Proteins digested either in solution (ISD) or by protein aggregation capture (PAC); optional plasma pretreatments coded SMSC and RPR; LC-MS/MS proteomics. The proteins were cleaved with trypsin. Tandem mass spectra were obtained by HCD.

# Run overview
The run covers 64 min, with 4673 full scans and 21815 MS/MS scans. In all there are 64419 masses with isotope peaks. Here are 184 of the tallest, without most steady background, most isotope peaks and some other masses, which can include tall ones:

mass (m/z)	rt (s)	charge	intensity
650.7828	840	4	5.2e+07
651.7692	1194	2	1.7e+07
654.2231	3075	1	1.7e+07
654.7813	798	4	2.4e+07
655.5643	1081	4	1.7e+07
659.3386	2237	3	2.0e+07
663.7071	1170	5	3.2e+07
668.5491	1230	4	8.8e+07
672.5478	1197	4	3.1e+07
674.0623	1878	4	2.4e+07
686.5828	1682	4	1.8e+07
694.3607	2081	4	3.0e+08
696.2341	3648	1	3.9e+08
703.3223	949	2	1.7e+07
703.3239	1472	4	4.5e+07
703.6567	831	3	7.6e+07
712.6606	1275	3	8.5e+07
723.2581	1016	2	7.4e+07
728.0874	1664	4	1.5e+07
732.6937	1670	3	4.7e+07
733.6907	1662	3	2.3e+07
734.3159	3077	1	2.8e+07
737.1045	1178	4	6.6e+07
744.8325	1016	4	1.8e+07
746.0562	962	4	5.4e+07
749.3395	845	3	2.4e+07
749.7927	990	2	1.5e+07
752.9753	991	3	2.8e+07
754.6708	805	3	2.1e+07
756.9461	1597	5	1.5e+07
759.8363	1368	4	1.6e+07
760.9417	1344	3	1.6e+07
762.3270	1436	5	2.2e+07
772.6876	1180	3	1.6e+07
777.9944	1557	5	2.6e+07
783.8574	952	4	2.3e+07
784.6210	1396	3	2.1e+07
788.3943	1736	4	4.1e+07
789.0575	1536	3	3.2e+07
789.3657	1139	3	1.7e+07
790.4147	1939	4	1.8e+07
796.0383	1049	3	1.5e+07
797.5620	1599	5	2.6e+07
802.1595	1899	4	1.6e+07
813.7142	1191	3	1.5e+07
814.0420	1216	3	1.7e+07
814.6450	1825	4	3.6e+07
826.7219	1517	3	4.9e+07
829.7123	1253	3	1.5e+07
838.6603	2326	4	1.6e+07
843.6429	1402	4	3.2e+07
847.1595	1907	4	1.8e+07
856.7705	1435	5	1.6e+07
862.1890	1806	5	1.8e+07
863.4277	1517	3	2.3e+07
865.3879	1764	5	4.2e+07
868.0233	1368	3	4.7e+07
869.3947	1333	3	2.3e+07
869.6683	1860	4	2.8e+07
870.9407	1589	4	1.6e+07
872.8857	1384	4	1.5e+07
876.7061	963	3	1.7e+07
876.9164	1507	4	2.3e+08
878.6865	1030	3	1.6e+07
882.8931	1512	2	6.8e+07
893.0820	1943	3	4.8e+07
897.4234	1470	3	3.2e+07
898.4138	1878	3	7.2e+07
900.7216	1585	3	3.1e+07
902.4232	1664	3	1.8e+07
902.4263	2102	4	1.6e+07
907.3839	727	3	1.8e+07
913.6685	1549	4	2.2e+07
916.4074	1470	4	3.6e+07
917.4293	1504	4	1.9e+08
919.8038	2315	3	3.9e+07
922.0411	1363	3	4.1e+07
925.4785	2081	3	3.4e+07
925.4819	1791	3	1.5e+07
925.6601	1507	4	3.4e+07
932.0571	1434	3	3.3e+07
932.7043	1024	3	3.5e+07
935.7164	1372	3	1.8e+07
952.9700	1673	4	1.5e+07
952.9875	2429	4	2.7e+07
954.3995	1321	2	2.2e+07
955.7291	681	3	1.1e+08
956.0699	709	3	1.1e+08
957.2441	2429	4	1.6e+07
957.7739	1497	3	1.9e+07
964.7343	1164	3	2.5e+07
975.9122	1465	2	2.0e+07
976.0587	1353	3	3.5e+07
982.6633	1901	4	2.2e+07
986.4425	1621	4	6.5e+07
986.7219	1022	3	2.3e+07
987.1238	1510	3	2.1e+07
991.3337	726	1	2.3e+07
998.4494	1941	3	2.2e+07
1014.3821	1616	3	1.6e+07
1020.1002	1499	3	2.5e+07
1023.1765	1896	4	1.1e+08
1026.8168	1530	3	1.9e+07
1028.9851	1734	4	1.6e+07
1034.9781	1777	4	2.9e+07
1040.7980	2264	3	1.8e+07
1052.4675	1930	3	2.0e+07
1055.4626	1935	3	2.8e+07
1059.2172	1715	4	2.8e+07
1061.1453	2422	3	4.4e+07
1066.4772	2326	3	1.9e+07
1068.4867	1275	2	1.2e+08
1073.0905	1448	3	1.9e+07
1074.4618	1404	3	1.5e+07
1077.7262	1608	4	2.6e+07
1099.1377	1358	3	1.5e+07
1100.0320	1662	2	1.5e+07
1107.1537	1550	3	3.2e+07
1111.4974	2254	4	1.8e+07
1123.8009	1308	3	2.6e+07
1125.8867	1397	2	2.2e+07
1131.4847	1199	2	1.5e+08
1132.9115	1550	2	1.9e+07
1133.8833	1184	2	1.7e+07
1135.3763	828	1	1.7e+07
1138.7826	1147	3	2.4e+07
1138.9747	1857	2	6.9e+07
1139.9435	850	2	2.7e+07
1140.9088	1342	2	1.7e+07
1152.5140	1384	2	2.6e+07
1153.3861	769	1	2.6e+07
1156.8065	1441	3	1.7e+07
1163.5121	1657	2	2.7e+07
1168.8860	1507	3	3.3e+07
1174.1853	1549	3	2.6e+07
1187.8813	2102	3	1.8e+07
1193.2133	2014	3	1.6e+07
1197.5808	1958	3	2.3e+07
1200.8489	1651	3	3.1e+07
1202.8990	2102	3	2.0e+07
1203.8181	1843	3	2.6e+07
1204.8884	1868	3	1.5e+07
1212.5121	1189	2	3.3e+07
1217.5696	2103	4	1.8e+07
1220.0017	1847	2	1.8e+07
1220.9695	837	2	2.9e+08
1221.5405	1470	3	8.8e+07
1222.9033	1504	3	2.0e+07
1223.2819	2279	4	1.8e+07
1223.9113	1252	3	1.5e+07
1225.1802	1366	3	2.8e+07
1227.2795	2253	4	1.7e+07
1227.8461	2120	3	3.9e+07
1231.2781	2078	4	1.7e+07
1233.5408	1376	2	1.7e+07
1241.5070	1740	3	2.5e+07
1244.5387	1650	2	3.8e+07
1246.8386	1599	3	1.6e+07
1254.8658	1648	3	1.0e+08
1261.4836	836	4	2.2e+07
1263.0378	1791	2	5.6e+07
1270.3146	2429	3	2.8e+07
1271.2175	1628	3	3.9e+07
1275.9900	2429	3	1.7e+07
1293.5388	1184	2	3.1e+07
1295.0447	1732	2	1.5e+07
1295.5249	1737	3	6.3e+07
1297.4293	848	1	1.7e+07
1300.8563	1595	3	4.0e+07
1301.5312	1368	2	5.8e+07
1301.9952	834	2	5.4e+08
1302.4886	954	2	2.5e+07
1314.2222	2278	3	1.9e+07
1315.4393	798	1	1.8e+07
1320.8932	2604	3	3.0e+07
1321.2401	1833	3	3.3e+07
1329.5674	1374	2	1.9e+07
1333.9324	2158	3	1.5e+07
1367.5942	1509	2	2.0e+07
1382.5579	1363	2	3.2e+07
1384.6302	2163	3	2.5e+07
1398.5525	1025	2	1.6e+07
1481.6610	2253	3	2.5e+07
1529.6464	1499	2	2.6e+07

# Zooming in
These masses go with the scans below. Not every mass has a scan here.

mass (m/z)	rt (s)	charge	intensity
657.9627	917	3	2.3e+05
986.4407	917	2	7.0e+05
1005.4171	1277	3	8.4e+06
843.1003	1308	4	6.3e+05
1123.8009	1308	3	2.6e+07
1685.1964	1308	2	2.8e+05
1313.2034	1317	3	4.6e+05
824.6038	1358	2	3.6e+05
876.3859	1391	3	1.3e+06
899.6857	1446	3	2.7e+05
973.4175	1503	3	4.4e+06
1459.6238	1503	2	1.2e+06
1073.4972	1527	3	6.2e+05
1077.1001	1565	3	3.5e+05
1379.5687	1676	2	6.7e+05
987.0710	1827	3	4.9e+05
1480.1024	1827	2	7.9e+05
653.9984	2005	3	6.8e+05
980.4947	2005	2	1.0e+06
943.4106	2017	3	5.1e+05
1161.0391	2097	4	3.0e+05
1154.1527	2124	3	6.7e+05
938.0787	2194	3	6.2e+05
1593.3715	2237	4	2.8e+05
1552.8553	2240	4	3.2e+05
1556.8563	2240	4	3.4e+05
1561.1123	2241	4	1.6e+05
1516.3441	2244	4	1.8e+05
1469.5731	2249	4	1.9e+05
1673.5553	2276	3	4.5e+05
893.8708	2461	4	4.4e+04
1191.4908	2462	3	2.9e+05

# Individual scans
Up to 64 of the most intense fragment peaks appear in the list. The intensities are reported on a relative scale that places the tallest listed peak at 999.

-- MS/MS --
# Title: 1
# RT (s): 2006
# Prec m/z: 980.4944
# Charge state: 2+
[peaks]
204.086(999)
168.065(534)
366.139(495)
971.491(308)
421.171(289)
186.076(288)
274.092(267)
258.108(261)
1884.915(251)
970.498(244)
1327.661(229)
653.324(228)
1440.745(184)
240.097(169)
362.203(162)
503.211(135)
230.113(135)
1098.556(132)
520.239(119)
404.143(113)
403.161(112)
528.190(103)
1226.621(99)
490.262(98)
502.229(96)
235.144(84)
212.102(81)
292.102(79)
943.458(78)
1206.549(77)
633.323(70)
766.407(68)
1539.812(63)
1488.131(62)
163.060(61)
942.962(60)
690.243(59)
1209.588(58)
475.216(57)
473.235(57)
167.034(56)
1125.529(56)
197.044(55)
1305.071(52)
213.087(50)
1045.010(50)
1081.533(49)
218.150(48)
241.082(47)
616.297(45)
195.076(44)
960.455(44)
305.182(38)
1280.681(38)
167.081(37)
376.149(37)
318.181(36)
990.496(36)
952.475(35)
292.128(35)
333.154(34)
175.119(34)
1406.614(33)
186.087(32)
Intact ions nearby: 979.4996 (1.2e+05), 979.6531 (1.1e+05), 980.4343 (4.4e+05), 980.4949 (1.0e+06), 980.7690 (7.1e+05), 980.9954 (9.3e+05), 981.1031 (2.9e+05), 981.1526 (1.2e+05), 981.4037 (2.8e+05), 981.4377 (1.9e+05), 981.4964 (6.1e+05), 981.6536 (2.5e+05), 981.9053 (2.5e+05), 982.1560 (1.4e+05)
Interpretation: QEYVLTQQGFIYQGSAK, 0.99
Labelled peaks: y2 218.150 | y3 305.182 | y4 362.203 | y5 490.262 | y6 653.324 | y7 766.407 | y9 970.498 | y10 1098.556 | y11 1226.621 | y12 1327.661 | y13 1440.745 | y14 1539.812 | b2 258.108 | b3 421.171 | b4 520.239 | b5 633.323 | b8 990.496 | y5-NH3 473.235 | y10-NH3 1081.533 | y11-NH3 1209.588 | b2-H2O 240.097 | b2-NH3 241.082 | b3-H2O 403.161 | b3-NH3 404.143 | b4-H2O 502.229 | b4-NH3 503.211 | b5-NH3 616.297 | a2 230.113 | p-H2O++ 971.491 | int. QG 186.087 | int. YQ 292.128 | int. GFI 318.181 | int. QGF 333.154

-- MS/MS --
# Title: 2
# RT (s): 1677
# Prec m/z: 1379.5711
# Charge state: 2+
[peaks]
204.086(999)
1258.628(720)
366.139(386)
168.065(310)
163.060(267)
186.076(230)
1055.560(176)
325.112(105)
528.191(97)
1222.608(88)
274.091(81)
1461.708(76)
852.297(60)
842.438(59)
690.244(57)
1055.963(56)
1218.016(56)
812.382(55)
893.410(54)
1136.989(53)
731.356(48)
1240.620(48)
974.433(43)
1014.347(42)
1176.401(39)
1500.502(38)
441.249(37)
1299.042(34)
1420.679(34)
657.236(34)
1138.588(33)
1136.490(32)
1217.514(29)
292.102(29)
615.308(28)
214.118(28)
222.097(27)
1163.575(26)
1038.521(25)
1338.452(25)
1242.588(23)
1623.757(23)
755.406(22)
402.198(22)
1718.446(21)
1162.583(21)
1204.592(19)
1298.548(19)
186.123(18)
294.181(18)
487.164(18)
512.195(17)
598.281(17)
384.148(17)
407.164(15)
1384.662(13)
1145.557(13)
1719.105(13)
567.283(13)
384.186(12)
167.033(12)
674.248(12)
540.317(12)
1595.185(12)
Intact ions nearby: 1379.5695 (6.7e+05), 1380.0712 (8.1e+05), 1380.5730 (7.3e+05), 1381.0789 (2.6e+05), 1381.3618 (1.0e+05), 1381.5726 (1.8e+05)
Interpretation: NVSTNVFFK carrying about 1703 Da of N-glycan of unsettled composition, 0.90
Labelled peaks: y2 294.181 | y3 441.249 | y4 540.317 | y6 755.406 | y7 842.438 | b2 214.118 | b4 402.198 | b6 615.308 | b4-H2O 384.186 | b6-NH3 598.281 | a2 186.123 | ox HexNAc-2H2O 168.065 | ox HexNAc-H2O 186.076 | ox HexNAc 204.086 | ox HexHexNAc 366.139 | ox Hex2HexNAc 528.191 | Y2++ 731.356 | Y3++ 812.382 | Y4++ 893.410 | Y5++ 974.433 | Y0 1055.560 | Y1 1258.628 | Y2 1461.708 | Y3 1623.757

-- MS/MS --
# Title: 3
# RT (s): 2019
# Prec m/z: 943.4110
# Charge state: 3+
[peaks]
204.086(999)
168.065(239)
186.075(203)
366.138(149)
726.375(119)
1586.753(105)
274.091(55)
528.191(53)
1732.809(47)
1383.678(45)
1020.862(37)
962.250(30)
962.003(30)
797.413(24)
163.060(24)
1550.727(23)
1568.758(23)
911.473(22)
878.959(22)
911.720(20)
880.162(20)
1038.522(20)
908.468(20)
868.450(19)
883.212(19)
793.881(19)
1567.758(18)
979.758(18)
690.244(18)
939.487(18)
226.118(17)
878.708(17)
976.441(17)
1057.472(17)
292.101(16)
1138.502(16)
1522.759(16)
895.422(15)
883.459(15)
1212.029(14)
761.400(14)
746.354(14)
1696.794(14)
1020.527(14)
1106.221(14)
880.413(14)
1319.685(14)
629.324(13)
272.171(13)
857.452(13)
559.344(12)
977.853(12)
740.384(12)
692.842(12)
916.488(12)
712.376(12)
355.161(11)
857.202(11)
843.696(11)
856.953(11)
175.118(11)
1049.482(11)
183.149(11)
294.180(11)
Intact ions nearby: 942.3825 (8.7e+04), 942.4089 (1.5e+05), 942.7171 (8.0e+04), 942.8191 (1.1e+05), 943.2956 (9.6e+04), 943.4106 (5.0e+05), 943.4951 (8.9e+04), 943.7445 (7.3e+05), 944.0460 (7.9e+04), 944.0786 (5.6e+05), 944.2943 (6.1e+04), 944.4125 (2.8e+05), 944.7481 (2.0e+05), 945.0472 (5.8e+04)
Interpretation: NM[+15.9949]TLFSDLVAEK with an N-glycan of about 1445 Da, composition not settled, 0.90
Labelled peaks: y5 559.344 | y7 761.400 | y8 908.468 | ox HexNAc-2H2O 168.065 | ox HexNAc-H2O 186.075 | ox HexNAc 204.086 | ox HexHexNAc 366.138 | ox Hex2HexNAc 528.191 | Y1++ 793.881 | Y2++ 895.422 | Y3++ 976.441 | Y4++ 1057.472 | Y5++ 1138.502 | Y0 1383.678 | Y1 1586.753 | Y1+Fuc 1732.809

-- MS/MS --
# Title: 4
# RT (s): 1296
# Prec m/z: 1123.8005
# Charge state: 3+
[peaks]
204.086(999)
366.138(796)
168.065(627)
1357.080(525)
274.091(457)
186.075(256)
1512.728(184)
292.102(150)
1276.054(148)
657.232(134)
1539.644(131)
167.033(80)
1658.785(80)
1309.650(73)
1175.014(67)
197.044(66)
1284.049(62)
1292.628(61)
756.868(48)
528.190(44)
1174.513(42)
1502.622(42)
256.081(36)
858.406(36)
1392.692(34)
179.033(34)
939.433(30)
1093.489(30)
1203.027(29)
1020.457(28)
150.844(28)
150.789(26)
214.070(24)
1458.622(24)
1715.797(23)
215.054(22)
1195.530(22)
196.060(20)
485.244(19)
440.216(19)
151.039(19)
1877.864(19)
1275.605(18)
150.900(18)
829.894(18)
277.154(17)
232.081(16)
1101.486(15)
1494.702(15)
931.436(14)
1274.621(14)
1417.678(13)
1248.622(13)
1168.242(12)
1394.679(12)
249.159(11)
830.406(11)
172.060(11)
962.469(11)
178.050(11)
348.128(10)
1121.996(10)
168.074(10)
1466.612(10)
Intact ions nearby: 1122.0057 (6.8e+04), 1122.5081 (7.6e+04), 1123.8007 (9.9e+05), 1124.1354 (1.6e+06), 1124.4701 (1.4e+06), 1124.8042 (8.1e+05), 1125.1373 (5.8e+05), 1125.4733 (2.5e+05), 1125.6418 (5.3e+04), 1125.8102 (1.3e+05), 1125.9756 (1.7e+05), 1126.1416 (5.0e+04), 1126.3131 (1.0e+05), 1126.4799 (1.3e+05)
Interpretation: YLYLASN[+2059.7349]HSNK, 0.90
Labelled peaks: y4 485.244 | b2 277.154 | b3 440.216 | b8 962.469 | a2 249.159 | ox HexNAc-2H2O 168.065 | ox HexNAc-H2O 186.075 | ox HexNAc 204.086 | ox NeuAc-H2O 274.091 | ox NeuAc 292.102 | ox HexHexNAc 366.138 | ox Hex2HexNAc 528.190 | ox HexHexNAcNeuAc 657.232 | Y1++ 756.868 | Y1+Fuc++ 829.894 | Y2++ 858.406 | Y2+Fuc++ 931.436 | Y3++ 939.433 | Y4++ 1020.457 | Y5++ 1101.486 | Y0 1309.650 | Y1 1512.728 | Y1+Fuc 1658.785 | Y2 1715.797 | Y3 1877.864

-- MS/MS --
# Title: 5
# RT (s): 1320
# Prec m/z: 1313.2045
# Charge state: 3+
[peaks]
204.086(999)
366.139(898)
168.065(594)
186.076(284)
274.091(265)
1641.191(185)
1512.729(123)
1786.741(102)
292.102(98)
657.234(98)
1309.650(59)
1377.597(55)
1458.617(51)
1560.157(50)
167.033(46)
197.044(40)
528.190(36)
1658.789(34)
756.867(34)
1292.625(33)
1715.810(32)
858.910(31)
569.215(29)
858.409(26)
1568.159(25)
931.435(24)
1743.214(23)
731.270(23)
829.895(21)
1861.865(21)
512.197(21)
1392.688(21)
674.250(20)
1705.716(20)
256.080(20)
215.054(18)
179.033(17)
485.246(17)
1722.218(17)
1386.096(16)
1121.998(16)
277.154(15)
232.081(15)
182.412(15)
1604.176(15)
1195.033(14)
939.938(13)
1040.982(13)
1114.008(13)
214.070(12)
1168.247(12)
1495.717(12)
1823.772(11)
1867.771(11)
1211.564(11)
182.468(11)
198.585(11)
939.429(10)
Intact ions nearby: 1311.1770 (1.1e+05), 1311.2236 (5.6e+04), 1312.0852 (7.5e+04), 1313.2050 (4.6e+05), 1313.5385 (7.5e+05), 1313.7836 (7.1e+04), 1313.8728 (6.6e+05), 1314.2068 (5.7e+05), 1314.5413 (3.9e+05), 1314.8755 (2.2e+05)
Interpretation: YLYLASN[+2627.9465]HSNK, 0.90
Labelled peaks: y4 485.246 | b2 277.154 | ox HexNAc-2H2O 168.065 | ox HexNAc-H2O 186.076 | ox HexNAc 204.086 | ox NeuAc-H2O 274.091 | ox NeuAc 292.102 | ox HexHexNAc 366.139 | ox HexHexNAcFuc 512.197 | ox Hex2HexNAc 528.190 | ox HexHexNAcNeuAc 657.234 | Y1++ 756.867 | Y1+Fuc++ 829.895 | Y2++ 858.409 | Y2+Fuc++ 931.435 | Y3++ 939.429 | Y0 1309.650 | Y1 1512.729 | Y1+Fuc 1658.789 | Y2 1715.810 | Y2+Fuc 1861.865 | Y2++ M+1 858.910 | Y3++ M+1 939.938

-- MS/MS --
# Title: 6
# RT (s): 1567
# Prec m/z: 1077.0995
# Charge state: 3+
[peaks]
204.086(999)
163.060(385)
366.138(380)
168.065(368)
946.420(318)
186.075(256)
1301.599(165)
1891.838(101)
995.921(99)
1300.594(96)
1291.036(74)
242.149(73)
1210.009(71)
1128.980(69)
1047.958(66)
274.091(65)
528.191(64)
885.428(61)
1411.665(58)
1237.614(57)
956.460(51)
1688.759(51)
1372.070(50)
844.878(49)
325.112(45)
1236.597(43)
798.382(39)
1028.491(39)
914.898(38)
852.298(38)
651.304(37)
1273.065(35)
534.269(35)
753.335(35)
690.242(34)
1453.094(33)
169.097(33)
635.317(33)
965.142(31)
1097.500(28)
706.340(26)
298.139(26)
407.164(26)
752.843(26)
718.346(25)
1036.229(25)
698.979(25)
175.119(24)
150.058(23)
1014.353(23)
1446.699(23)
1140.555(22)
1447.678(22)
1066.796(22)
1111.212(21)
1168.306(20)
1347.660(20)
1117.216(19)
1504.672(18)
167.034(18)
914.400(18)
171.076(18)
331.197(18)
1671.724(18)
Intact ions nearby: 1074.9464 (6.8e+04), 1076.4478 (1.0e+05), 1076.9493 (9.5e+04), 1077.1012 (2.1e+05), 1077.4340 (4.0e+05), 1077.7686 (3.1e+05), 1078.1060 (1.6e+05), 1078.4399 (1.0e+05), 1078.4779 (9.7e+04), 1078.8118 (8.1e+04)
Interpretation: LQFDDNGTYTC[+57.0215]QVK carrying about 1541 Da of N-glycan of unsettled composition, 0.90
Labelled peaks: y4 534.269 | y5 635.317 | y6 798.382 | b2 242.149 | ox HexNAc-2H2O 168.065 | ox HexNAc-H2O 186.075 | ox HexNAc 204.086 | ox HexHexNAc 366.138 | ox Hex2HexNAc 528.191 | Y2+++ 698.979 | Y0++ 844.878 | Y1++ 946.420 | Y2++ 1047.958 | Y3++ 1128.980 | Y4++ 1210.009 | Y5++ 1291.036 | Y0 1688.759 | Y1 1891.838

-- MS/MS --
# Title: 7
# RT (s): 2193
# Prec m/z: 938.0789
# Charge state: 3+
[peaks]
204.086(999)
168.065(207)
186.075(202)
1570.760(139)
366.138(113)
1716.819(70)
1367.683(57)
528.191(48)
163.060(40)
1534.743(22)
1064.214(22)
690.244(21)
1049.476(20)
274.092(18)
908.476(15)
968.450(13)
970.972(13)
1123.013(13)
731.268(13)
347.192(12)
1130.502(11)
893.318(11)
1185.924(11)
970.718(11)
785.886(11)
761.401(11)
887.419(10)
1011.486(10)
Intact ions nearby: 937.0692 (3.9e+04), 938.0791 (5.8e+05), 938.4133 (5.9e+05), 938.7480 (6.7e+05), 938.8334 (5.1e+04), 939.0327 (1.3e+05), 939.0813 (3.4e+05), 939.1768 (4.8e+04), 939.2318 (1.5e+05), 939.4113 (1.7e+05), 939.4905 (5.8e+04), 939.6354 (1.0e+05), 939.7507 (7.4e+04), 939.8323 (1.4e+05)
Interpretation: N[+1444.5339]MTLFSDLVAEK, 0.90
Labelled peaks: y3 347.192 | y7 761.401 | y8 908.476 | ox HexNAc-2H2O 168.065 | ox HexNAc-H2O 186.075 | ox HexNAc 204.086 | ox HexHexNAc 366.138 | ox Hex2HexNAc 528.191 | Y1++ 785.886 | Y2++ 887.419 | Y3++ 968.450 | Y4++ 1049.476 | Y5++ 1130.502 | Y0 1367.683 | Y1 1570.760 | Y1+Fuc 1716.819

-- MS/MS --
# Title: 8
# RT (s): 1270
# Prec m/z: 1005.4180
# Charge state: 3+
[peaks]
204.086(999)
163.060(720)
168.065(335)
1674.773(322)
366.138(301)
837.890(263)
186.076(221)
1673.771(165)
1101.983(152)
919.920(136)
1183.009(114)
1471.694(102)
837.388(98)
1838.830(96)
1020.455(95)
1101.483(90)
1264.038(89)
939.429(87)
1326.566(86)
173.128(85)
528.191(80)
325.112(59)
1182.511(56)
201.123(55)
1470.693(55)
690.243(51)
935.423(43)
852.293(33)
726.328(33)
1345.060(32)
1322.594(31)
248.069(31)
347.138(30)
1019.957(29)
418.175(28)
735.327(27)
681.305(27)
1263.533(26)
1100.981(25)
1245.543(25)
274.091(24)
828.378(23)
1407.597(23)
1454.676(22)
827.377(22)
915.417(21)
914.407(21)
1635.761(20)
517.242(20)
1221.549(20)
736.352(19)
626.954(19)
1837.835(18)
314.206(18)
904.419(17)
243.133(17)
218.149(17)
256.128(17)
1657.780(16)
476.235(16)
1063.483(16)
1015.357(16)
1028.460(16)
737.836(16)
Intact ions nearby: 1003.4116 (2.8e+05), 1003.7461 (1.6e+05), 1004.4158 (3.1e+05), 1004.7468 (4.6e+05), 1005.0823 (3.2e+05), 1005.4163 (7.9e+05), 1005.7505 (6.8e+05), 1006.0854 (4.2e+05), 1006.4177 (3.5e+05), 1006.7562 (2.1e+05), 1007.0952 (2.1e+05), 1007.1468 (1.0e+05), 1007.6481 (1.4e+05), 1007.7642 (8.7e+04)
Interpretation: SC[+57.0215]VAVTSAQPQNMSR plus an N-glycan near 1378 Da; its composition is open, 0.90
Labelled peaks: b2 248.069 | b3 347.138 | b4 418.175 | b5 517.242 | b9 904.419 | y8-NH3 914.407 | ox HexNAc-2H2O 168.065 | ox HexNAc-H2O 186.076 | ox HexNAc 204.086 | ox HexHexNAc 366.138 | ox Hex2HexNAc 528.191 | Y2+++ 681.305 | Y3+++ 735.327 | Y1++ 919.920 | Y0 1635.761 | Y1 1838.830 | int. VT-CO 173.128 | int. VT 201.123 | y8-NH3 M+1 915.417

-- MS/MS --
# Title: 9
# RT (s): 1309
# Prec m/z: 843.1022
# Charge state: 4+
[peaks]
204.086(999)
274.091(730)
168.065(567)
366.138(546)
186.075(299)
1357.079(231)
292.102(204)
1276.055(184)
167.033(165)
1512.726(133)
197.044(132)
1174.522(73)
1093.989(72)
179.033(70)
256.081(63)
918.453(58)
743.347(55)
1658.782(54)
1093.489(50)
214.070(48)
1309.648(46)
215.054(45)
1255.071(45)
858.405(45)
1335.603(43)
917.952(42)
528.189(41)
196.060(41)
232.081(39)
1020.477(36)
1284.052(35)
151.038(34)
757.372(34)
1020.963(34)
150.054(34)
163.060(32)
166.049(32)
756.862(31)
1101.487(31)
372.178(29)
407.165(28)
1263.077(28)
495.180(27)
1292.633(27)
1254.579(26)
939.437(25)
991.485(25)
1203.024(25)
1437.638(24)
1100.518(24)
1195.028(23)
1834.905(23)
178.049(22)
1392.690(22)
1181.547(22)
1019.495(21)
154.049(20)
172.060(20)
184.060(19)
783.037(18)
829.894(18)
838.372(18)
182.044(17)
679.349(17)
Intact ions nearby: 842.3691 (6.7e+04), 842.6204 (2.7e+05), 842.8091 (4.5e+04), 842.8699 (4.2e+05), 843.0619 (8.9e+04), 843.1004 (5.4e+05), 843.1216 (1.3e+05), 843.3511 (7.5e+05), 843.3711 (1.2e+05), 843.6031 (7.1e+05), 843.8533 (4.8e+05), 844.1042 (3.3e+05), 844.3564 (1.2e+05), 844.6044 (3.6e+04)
Interpretation: unknown

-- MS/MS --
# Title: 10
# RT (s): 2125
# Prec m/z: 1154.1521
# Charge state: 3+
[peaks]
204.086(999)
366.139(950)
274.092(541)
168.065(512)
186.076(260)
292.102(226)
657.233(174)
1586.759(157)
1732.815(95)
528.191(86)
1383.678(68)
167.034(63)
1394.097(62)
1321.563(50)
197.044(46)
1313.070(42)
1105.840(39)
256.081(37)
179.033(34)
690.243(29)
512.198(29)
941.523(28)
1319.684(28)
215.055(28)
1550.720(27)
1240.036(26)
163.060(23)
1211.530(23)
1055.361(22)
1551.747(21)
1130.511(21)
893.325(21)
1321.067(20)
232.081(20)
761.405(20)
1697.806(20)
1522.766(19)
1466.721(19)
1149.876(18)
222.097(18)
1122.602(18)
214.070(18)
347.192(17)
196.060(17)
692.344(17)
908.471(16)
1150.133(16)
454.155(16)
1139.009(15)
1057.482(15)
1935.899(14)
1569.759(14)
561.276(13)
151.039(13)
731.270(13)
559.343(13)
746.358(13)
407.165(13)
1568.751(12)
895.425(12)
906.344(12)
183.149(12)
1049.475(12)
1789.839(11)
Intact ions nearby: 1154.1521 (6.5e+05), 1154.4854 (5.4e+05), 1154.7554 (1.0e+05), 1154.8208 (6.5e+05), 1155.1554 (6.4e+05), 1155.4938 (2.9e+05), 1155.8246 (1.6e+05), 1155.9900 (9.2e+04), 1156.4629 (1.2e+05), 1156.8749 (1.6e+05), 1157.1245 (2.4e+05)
Interpretation: NM[+15.9949]TLFSDLVAEK with an N-glycan of about 2077 Da, composition not settled, 0.90
Labelled peaks: y3 347.192 | y5 559.343 | y7 761.405 | y8 908.471 | y10 1122.602 | ox HexNAc-2H2O 168.065 | ox HexNAc-H2O 186.076 | ox HexNAc 204.086 | ox HexHexNAc 366.139 | ox HexHexNAcFuc 512.198 | ox Hex2HexNAc 528.191 | Y0++ 692.344 | Y2++ 895.425 | Y4++ 1057.482 | Y0 1383.678 | Y1 1586.759 | Y1+Fuc 1732.815 | Y2 1789.839 | Y2+Fuc 1935.899

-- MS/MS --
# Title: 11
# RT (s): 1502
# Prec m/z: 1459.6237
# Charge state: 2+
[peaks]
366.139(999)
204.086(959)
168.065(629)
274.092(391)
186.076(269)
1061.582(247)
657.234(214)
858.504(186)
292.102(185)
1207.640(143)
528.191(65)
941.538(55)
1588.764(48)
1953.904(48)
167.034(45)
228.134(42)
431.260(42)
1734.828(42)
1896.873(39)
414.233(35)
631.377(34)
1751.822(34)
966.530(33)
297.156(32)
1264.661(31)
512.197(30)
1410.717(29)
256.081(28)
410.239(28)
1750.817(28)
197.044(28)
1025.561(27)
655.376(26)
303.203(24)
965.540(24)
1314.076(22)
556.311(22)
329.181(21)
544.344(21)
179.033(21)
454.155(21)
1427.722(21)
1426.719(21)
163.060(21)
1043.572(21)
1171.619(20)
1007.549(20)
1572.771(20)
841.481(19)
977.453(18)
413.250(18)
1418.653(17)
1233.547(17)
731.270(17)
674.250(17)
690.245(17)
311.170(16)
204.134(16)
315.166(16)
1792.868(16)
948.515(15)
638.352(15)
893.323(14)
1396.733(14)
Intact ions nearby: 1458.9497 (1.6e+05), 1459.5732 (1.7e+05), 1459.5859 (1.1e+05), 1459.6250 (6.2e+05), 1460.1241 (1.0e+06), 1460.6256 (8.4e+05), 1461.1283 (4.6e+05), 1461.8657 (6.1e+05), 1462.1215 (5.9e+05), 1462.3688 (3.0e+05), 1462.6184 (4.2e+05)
Interpretation: N[+2059.7349]LSIQVGK, 0.90
Labelled peaks: y2 204.134 | y3 303.203 | y4 431.260 | y5 544.344 | y6 631.377 | b2 228.134 | b3 315.166 | b5 556.311 | b6 655.376 | y4-H2O 413.250 | y4-NH3 414.233 | b3-H2O 297.156 | b4-H2O 410.239 | b6-NH3 638.352 | ox HexNAc-2H2O 168.065 | ox HexNAc-H2O 186.076 | ox HexNAc 204.086 | ox NeuAc-H2O 274.092 | ox NeuAc 292.102 | ox HexHexNAc 366.139 | ox HexHexNAcFuc 512.197 | ox Hex2HexNAc 528.191 | ox HexHexNAcNeuAc 657.234 | Y0 858.504 | Y1 1061.582 | Y1+Fuc 1207.640 | Y2 1264.661 | Y2+Fuc 1410.717 | Y3 1426.719 | Y4 1588.764 | Y5 1750.817 | int. SIQ-H2O 311.170 | int. SIQ 329.181 | Y3 M+1 1427.722 | Y5 M+1 1751.822

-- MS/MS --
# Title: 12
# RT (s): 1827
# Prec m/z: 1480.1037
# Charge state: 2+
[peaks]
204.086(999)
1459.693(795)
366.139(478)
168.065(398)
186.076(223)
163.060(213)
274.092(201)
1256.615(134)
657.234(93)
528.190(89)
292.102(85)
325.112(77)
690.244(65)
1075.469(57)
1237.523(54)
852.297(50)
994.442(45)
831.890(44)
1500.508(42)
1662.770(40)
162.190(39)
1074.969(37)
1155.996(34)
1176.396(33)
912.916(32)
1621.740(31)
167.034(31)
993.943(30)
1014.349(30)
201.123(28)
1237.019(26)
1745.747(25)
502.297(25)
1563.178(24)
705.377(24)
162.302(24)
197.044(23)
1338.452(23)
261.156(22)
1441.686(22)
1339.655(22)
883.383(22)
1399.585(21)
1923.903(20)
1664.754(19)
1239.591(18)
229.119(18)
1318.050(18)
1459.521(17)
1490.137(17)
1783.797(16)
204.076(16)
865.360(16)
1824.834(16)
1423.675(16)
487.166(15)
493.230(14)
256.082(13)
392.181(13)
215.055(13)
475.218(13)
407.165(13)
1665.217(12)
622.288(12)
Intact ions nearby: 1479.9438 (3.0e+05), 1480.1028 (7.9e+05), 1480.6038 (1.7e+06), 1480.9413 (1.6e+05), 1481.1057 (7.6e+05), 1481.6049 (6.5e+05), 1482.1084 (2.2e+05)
Interpretation: DIYTFDGALNK carrying about 1703 Da of N-glycan of unsettled composition, 0.90
Labelled peaks: y2 261.156 | y5 502.297 | b2 229.119 | b3 392.181 | b4 493.230 | b8 883.383 | b4-H2O 475.218 | b5-H2O 622.288 | a2 201.123 | ox HexNAc-2H2O 168.065 | ox HexNAc-H2O 186.076 | ox HexNAc 204.086 | ox HexHexNAc 366.139 | ox Hex2HexNAc 528.190 | Y2++ 831.890 | Y3++ 912.916 | Y4++ 993.943 | Y5++ 1074.969 | Y0 1256.615 | Y1 1459.693 | Y2 1662.770 | Y3 1824.834 | Y4++ M+1 994.442 | Y5++ M+1 1075.469

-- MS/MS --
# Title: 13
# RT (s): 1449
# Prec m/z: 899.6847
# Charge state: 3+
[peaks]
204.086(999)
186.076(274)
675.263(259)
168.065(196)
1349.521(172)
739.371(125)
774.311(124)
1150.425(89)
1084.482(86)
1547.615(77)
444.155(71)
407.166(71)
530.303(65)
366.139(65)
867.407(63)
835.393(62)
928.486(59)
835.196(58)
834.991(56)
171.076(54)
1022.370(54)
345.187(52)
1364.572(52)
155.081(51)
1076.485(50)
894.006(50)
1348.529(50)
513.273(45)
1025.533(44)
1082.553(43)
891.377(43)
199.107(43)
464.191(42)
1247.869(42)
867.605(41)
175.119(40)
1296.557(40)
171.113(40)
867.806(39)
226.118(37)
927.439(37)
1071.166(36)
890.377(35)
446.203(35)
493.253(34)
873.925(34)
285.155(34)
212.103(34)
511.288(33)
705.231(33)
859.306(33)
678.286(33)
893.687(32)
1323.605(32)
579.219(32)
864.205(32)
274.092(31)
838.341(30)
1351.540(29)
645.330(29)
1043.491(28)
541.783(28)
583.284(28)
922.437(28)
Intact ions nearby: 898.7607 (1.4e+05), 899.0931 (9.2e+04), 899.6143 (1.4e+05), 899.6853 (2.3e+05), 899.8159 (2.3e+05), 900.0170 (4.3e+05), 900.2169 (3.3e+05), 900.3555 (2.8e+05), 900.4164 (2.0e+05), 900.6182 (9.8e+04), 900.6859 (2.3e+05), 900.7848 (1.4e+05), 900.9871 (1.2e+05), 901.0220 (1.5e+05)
Interpretation: C[+57.0215]TPAC[+57.0215]DPGYQPTPGGGC[+57.0215]QDVDEC[+57.0215]R, 0.90
Labelled peaks: y1 175.119 | y3 464.191 | y4 579.219 | y5 678.286 | y12 1349.521 | y12++ 675.263 | y14 1547.615 | y14++ 774.311 | y15++ 838.341 | b6 705.231 | b8 859.306 | b9 1022.370 | b10 1150.425 | b12 1348.529 | p-H2O+++ 893.687 | p-NH3+++ 894.006 | int. PGG 212.103 | int. PAC[+57.0215]D 444.155 | int. PGYQ 446.203

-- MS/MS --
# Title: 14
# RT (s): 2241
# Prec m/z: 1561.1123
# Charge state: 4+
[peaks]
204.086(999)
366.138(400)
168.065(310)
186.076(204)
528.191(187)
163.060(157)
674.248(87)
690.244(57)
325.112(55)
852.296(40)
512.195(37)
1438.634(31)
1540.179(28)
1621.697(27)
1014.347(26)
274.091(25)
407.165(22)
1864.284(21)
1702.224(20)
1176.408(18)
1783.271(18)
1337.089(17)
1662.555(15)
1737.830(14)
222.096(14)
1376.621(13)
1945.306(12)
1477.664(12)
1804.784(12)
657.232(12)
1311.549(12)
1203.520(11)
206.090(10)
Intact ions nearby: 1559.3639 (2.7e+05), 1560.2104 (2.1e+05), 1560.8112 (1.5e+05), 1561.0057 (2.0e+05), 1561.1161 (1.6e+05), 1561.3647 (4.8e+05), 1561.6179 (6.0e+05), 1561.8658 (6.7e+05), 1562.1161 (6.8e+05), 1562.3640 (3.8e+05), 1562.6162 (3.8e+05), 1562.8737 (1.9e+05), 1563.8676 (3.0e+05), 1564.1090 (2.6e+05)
Interpretation: none found

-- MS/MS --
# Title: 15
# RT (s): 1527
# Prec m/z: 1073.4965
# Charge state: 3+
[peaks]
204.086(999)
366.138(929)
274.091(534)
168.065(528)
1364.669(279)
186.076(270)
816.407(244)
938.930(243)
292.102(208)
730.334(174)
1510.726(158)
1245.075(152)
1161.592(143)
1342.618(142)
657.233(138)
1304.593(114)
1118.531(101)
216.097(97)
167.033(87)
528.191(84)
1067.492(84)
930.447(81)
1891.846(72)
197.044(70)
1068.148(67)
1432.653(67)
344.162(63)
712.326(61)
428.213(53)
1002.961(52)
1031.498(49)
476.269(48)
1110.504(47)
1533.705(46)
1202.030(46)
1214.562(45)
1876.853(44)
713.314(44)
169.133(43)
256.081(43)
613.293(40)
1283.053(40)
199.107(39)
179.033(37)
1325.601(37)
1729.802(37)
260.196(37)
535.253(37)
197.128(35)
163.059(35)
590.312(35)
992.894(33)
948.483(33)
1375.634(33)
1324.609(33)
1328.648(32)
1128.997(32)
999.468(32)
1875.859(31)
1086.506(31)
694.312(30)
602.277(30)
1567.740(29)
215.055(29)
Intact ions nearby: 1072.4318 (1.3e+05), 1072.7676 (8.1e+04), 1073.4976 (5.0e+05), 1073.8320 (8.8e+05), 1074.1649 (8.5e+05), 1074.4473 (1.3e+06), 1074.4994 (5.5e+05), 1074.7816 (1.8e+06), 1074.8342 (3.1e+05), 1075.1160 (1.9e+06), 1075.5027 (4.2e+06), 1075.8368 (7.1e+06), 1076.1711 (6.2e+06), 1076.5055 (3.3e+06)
Interpretation: NTSPTTQPTASGAGAPVM[+15.9949]TGAGESTNPENSELK, 0.99
Labelled peaks: y2 260.196 | y4 476.269 | y5 590.312 | y7 816.407 | y8 930.447 | y9 1031.498 | y10 1118.531 | y12 1304.593 | y13 1375.634 | y14 1432.653 | y15 1533.705 | y18 1876.853 | y18++ 938.930 | y20++ 1002.961 | y23++ 1110.504 | y26++ 1245.075 | b2 216.097 | b6 602.277 | b7 730.334 | b10 999.468 | b11 1086.506 | b13 1214.562 | b15 1342.618 | b7-H2O 712.326 | b7-NH3 713.314 | b15-H2O 1324.609 | b15-NH3 1325.601 | p-H2O+++ 1067.492 | int. PVM[+15.9949] 344.162 | int. PTTQ 428.213

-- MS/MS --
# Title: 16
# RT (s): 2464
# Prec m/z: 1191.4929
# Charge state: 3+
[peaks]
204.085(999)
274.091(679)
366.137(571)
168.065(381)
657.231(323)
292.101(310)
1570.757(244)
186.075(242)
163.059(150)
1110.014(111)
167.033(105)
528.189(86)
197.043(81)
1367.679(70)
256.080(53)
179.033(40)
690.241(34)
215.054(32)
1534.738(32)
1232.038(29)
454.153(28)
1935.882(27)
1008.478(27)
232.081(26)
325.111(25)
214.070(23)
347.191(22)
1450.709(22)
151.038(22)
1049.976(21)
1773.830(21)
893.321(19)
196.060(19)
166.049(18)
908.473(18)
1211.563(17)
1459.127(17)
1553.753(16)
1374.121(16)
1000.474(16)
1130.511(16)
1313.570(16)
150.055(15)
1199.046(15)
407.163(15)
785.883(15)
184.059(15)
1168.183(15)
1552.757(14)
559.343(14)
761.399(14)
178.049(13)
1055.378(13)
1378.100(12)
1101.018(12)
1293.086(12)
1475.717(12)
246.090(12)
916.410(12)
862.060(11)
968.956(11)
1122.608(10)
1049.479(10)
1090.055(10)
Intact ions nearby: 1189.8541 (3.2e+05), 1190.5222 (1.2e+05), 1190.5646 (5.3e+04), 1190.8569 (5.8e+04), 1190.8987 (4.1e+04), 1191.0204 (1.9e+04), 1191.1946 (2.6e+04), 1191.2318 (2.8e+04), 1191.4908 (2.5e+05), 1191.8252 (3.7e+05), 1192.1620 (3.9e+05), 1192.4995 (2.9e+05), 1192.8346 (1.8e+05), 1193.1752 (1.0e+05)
Interpretation: N[+2204.7724]MTLFSDLVAEK, 0.90
Labelled peaks: y3 347.191 | y5 559.343 | y7 761.399 | y8 908.473 | y10 1122.608 | b2 246.090 | ox HexNAc-2H2O 168.065 | ox HexNAc-H2O 186.075 | ox HexNAc 204.085 | ox NeuAc-H2O 274.091 | ox NeuAc 292.101 | ox HexHexNAc 366.137 | ox Hex2HexNAc 528.189 | ox HexHexNAcNeuAc 657.231 | Y1++ 785.883 | Y4++ 1049.479 | Y5++ 1130.511 | Y0 1367.679 | Y1 1570.757 | Y2 1773.830 | Y3 1935.882 | Y4++ M+1 1049.976

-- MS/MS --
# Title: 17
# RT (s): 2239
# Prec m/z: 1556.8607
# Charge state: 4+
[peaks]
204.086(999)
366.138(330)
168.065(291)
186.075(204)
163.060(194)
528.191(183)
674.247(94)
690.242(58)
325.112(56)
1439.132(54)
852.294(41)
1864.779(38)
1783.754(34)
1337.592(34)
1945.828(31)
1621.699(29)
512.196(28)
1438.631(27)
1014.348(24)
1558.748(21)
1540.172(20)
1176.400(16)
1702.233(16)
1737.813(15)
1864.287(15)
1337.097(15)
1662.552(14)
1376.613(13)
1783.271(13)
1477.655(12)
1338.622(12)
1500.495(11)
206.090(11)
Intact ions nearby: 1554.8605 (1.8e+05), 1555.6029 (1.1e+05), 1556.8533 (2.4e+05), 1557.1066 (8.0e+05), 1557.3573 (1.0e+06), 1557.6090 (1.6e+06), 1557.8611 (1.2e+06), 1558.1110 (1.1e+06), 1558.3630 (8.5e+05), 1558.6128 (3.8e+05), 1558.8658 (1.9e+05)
Interpretation: unassigned

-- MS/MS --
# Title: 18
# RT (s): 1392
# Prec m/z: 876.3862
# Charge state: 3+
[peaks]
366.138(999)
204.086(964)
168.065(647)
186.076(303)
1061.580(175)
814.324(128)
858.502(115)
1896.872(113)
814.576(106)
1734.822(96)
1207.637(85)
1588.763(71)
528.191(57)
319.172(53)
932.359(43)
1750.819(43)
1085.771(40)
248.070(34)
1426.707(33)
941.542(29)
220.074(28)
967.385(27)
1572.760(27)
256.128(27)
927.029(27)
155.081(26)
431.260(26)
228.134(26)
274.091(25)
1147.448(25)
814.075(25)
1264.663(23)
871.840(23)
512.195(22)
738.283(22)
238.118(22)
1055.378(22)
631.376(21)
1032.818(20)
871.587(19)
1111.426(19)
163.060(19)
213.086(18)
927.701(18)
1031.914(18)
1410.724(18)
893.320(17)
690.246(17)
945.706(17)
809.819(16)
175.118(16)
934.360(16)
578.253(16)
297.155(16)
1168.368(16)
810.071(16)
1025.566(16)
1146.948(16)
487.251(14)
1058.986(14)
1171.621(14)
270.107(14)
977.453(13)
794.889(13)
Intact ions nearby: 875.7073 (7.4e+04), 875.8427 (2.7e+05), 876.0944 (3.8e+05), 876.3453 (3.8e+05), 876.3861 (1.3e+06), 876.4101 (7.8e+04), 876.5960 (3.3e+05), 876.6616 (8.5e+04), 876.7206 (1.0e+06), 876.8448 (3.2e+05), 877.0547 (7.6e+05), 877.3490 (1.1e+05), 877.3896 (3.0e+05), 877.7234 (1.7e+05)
Interpretation: N[+1768.6395]LSIQVGK, 0.90
Labelled peaks: y4 431.260 | y6 631.376 | b2 228.134 | b3-H2O 297.155 | ox HexNAc-2H2O 168.065 | ox HexNAc-H2O 186.076 | ox HexNAc 204.086 | ox HexHexNAc 366.138 | ox HexHexNAcFuc 512.195 | ox Hex2HexNAc 528.191 | Y4++ 794.889 | Y0 858.502 | Y1 1061.580 | Y1+Fuc 1207.637 | Y2 1264.663 | Y2+Fuc 1410.724 | Y3 1426.707 | Y4 1588.763 | Y5 1750.819

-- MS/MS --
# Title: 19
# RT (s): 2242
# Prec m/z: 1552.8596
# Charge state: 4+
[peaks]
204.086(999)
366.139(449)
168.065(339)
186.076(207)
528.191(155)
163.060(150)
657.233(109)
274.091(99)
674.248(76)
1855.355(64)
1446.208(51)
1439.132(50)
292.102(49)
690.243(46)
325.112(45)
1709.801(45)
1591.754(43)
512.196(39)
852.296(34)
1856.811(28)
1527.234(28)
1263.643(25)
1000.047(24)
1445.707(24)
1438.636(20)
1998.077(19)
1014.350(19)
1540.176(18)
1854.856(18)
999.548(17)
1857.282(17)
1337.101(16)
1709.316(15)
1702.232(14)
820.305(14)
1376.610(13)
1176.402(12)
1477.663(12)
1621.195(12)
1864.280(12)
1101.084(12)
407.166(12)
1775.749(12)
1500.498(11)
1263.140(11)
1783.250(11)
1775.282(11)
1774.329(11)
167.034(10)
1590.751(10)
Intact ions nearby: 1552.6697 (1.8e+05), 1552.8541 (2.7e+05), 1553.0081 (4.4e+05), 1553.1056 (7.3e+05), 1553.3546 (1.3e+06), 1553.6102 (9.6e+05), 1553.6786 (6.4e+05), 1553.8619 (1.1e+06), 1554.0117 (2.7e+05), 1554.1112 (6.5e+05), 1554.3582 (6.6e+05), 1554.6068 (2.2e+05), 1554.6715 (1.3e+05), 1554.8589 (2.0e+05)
Interpretation: unknown

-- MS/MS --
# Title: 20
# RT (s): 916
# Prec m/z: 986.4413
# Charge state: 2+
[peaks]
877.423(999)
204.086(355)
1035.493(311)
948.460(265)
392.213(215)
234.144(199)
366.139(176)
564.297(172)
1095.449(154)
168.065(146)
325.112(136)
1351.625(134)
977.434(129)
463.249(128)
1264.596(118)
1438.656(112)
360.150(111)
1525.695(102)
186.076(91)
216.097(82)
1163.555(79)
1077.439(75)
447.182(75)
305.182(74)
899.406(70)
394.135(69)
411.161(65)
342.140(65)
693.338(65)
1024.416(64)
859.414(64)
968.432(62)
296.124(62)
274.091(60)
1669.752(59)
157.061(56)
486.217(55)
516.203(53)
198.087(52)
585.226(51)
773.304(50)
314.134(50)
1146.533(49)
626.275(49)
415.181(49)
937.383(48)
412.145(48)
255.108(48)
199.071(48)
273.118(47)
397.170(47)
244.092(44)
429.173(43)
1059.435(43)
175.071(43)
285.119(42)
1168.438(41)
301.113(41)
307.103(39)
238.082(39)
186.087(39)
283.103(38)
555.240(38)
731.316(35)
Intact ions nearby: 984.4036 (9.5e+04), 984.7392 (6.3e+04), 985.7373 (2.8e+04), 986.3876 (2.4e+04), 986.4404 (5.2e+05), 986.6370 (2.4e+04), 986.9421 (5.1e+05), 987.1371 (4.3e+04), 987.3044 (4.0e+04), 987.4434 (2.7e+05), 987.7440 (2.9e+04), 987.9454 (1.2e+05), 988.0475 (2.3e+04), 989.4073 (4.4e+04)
Interpretation: SSQGSSSSTQSAPSETASASK, 0.99
Labelled peaks: y2 234.144 | y3 305.182 | y4 392.213 | y5 463.249 | y6 564.297 | y7 693.338 | y9 877.423 | y10 948.460 | y11 1035.493 | y12 1163.555 | y13 1264.596 | y14 1351.625 | y15 1438.656 | y16 1525.695 | y18 1669.752 | y19++ 899.406 | b2 175.071 | b4 360.150 | b5 447.182 | b10 937.383 | b11 1024.416 | b12 1095.449 | y9-H2O 859.414 | y12-NH3 1146.533 | b2-H2O 157.061 | b3-H2O 285.119 | b4-H2O 342.140 | b5-H2O 429.173 | b6-H2O 516.203 | b12-H2O 1077.439 | p-H2O++ 977.434 | int. QG 186.087 | int. SQ-H2O 198.087 | int. SQ 216.097 | int. SQG-H2O 255.108 | int. SQG 273.118 | int. PSE-H2O 296.124 | int. PSE 314.134 | int. PSET 415.181 | int. PSETA 486.217

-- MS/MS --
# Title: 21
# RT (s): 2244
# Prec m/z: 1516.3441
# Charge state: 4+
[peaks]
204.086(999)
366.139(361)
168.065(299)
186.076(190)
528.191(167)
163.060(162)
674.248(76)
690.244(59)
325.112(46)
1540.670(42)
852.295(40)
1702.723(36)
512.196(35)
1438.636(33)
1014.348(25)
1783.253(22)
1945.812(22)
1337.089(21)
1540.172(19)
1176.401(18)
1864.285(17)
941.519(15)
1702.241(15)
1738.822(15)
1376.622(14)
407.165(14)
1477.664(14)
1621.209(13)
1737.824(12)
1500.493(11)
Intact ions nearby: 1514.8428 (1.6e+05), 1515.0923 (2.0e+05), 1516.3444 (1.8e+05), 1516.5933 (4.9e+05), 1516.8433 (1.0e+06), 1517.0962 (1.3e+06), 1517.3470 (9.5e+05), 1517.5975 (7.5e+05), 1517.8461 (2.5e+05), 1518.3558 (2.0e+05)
Interpretation: none found

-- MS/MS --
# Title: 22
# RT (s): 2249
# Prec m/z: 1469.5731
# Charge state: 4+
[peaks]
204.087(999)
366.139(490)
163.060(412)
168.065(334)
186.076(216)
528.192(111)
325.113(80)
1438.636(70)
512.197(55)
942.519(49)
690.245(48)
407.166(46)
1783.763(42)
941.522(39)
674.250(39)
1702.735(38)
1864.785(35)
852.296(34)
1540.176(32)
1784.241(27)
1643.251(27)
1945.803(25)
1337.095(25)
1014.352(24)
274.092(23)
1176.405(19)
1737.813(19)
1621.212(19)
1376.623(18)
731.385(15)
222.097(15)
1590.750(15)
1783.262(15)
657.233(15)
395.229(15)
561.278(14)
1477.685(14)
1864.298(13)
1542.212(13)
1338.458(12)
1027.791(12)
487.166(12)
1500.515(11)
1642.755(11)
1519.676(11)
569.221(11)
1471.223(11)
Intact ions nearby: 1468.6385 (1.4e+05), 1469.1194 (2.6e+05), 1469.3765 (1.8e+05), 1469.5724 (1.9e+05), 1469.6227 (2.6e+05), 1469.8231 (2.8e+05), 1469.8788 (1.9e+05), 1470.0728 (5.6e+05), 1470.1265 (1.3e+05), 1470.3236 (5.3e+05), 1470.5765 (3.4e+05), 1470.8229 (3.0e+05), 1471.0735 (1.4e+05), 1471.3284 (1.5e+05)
Interpretation: no reliable match

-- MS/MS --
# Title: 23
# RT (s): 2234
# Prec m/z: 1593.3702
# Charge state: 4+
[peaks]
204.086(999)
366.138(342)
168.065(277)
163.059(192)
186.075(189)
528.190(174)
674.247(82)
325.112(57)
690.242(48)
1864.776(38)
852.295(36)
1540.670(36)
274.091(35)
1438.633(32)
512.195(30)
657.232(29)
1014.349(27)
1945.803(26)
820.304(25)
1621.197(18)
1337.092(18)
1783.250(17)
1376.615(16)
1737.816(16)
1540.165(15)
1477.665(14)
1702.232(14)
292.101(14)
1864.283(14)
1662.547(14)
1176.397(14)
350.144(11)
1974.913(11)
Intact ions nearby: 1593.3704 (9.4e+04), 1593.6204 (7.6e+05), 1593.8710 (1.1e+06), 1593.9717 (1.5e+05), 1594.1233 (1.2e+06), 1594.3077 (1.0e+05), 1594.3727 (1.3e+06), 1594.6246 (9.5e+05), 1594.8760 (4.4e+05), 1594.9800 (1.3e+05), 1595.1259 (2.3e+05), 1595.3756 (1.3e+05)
Interpretation: unknown

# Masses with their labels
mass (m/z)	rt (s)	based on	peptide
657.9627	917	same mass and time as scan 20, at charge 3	SSQGSSSSTQSAPSETASASK
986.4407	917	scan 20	SSQGSSSSTQSAPSETASASK
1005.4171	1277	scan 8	SC[+57.0215]VAVTSAQPQNMSR carrying about 1378 Da of N-glycan of unsettled composition
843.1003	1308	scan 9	no label
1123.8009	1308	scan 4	YLYLASN[+2059.7349]HSNK
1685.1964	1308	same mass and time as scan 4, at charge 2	YLYLASN[+2059.7349]HSNK
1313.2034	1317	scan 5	YLYLASN[+2627.9465]HSNK
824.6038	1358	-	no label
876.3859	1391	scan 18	N[+1768.6395]LSIQVGK
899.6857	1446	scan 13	C[+57.0215]TPAC[+57.0215]DPGYQPTPGGGC[+57.0215]QDVDEC[+57.0215]R
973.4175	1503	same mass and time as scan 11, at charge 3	N[+2059.7349]LSIQVGK
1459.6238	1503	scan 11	N[+2059.7349]LSIQVGK
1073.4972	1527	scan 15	NTSPTTQPTASGAGAPVM[+15.9949]TGAGESTNPENSELK
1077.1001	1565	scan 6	LQFDDNGTYTC[+57.0215]QVK carrying about 1541 Da of N-glycan of unsettled composition
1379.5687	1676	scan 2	NVSTNVFFK with an N-glycan of about 1703 Da, composition not settled
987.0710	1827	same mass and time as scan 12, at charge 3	DIYTFDGALNK with an N-glycan of about 1703 Da, composition not settled
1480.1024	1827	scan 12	DIYTFDGALNK, glycosylated (about 1703 Da of glycan, composition uncertain)
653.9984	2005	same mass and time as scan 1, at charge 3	QEYVLTQQGFIYQGSAK
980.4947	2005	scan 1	QEYVLTQQGFIYQGSAK
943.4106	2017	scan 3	NM[+15.9949]TLFSDLVAEK, glycosylated (about 1445 Da of glycan, composition uncertain)
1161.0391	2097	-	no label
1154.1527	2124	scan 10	NM[+15.9949]TLFSDLVAEK carrying about 2077 Da of N-glycan of unsettled composition
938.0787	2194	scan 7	N[+1444.5339]MTLFSDLVAEK
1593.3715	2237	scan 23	no label
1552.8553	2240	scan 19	no label
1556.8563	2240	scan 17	no label
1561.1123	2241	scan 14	no label
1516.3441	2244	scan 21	no label
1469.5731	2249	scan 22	no label
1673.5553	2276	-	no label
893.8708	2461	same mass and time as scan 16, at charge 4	N[+2204.7724]MTLFSDLVAEK
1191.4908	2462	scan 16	N[+2204.7724]MTLFSDLVAEK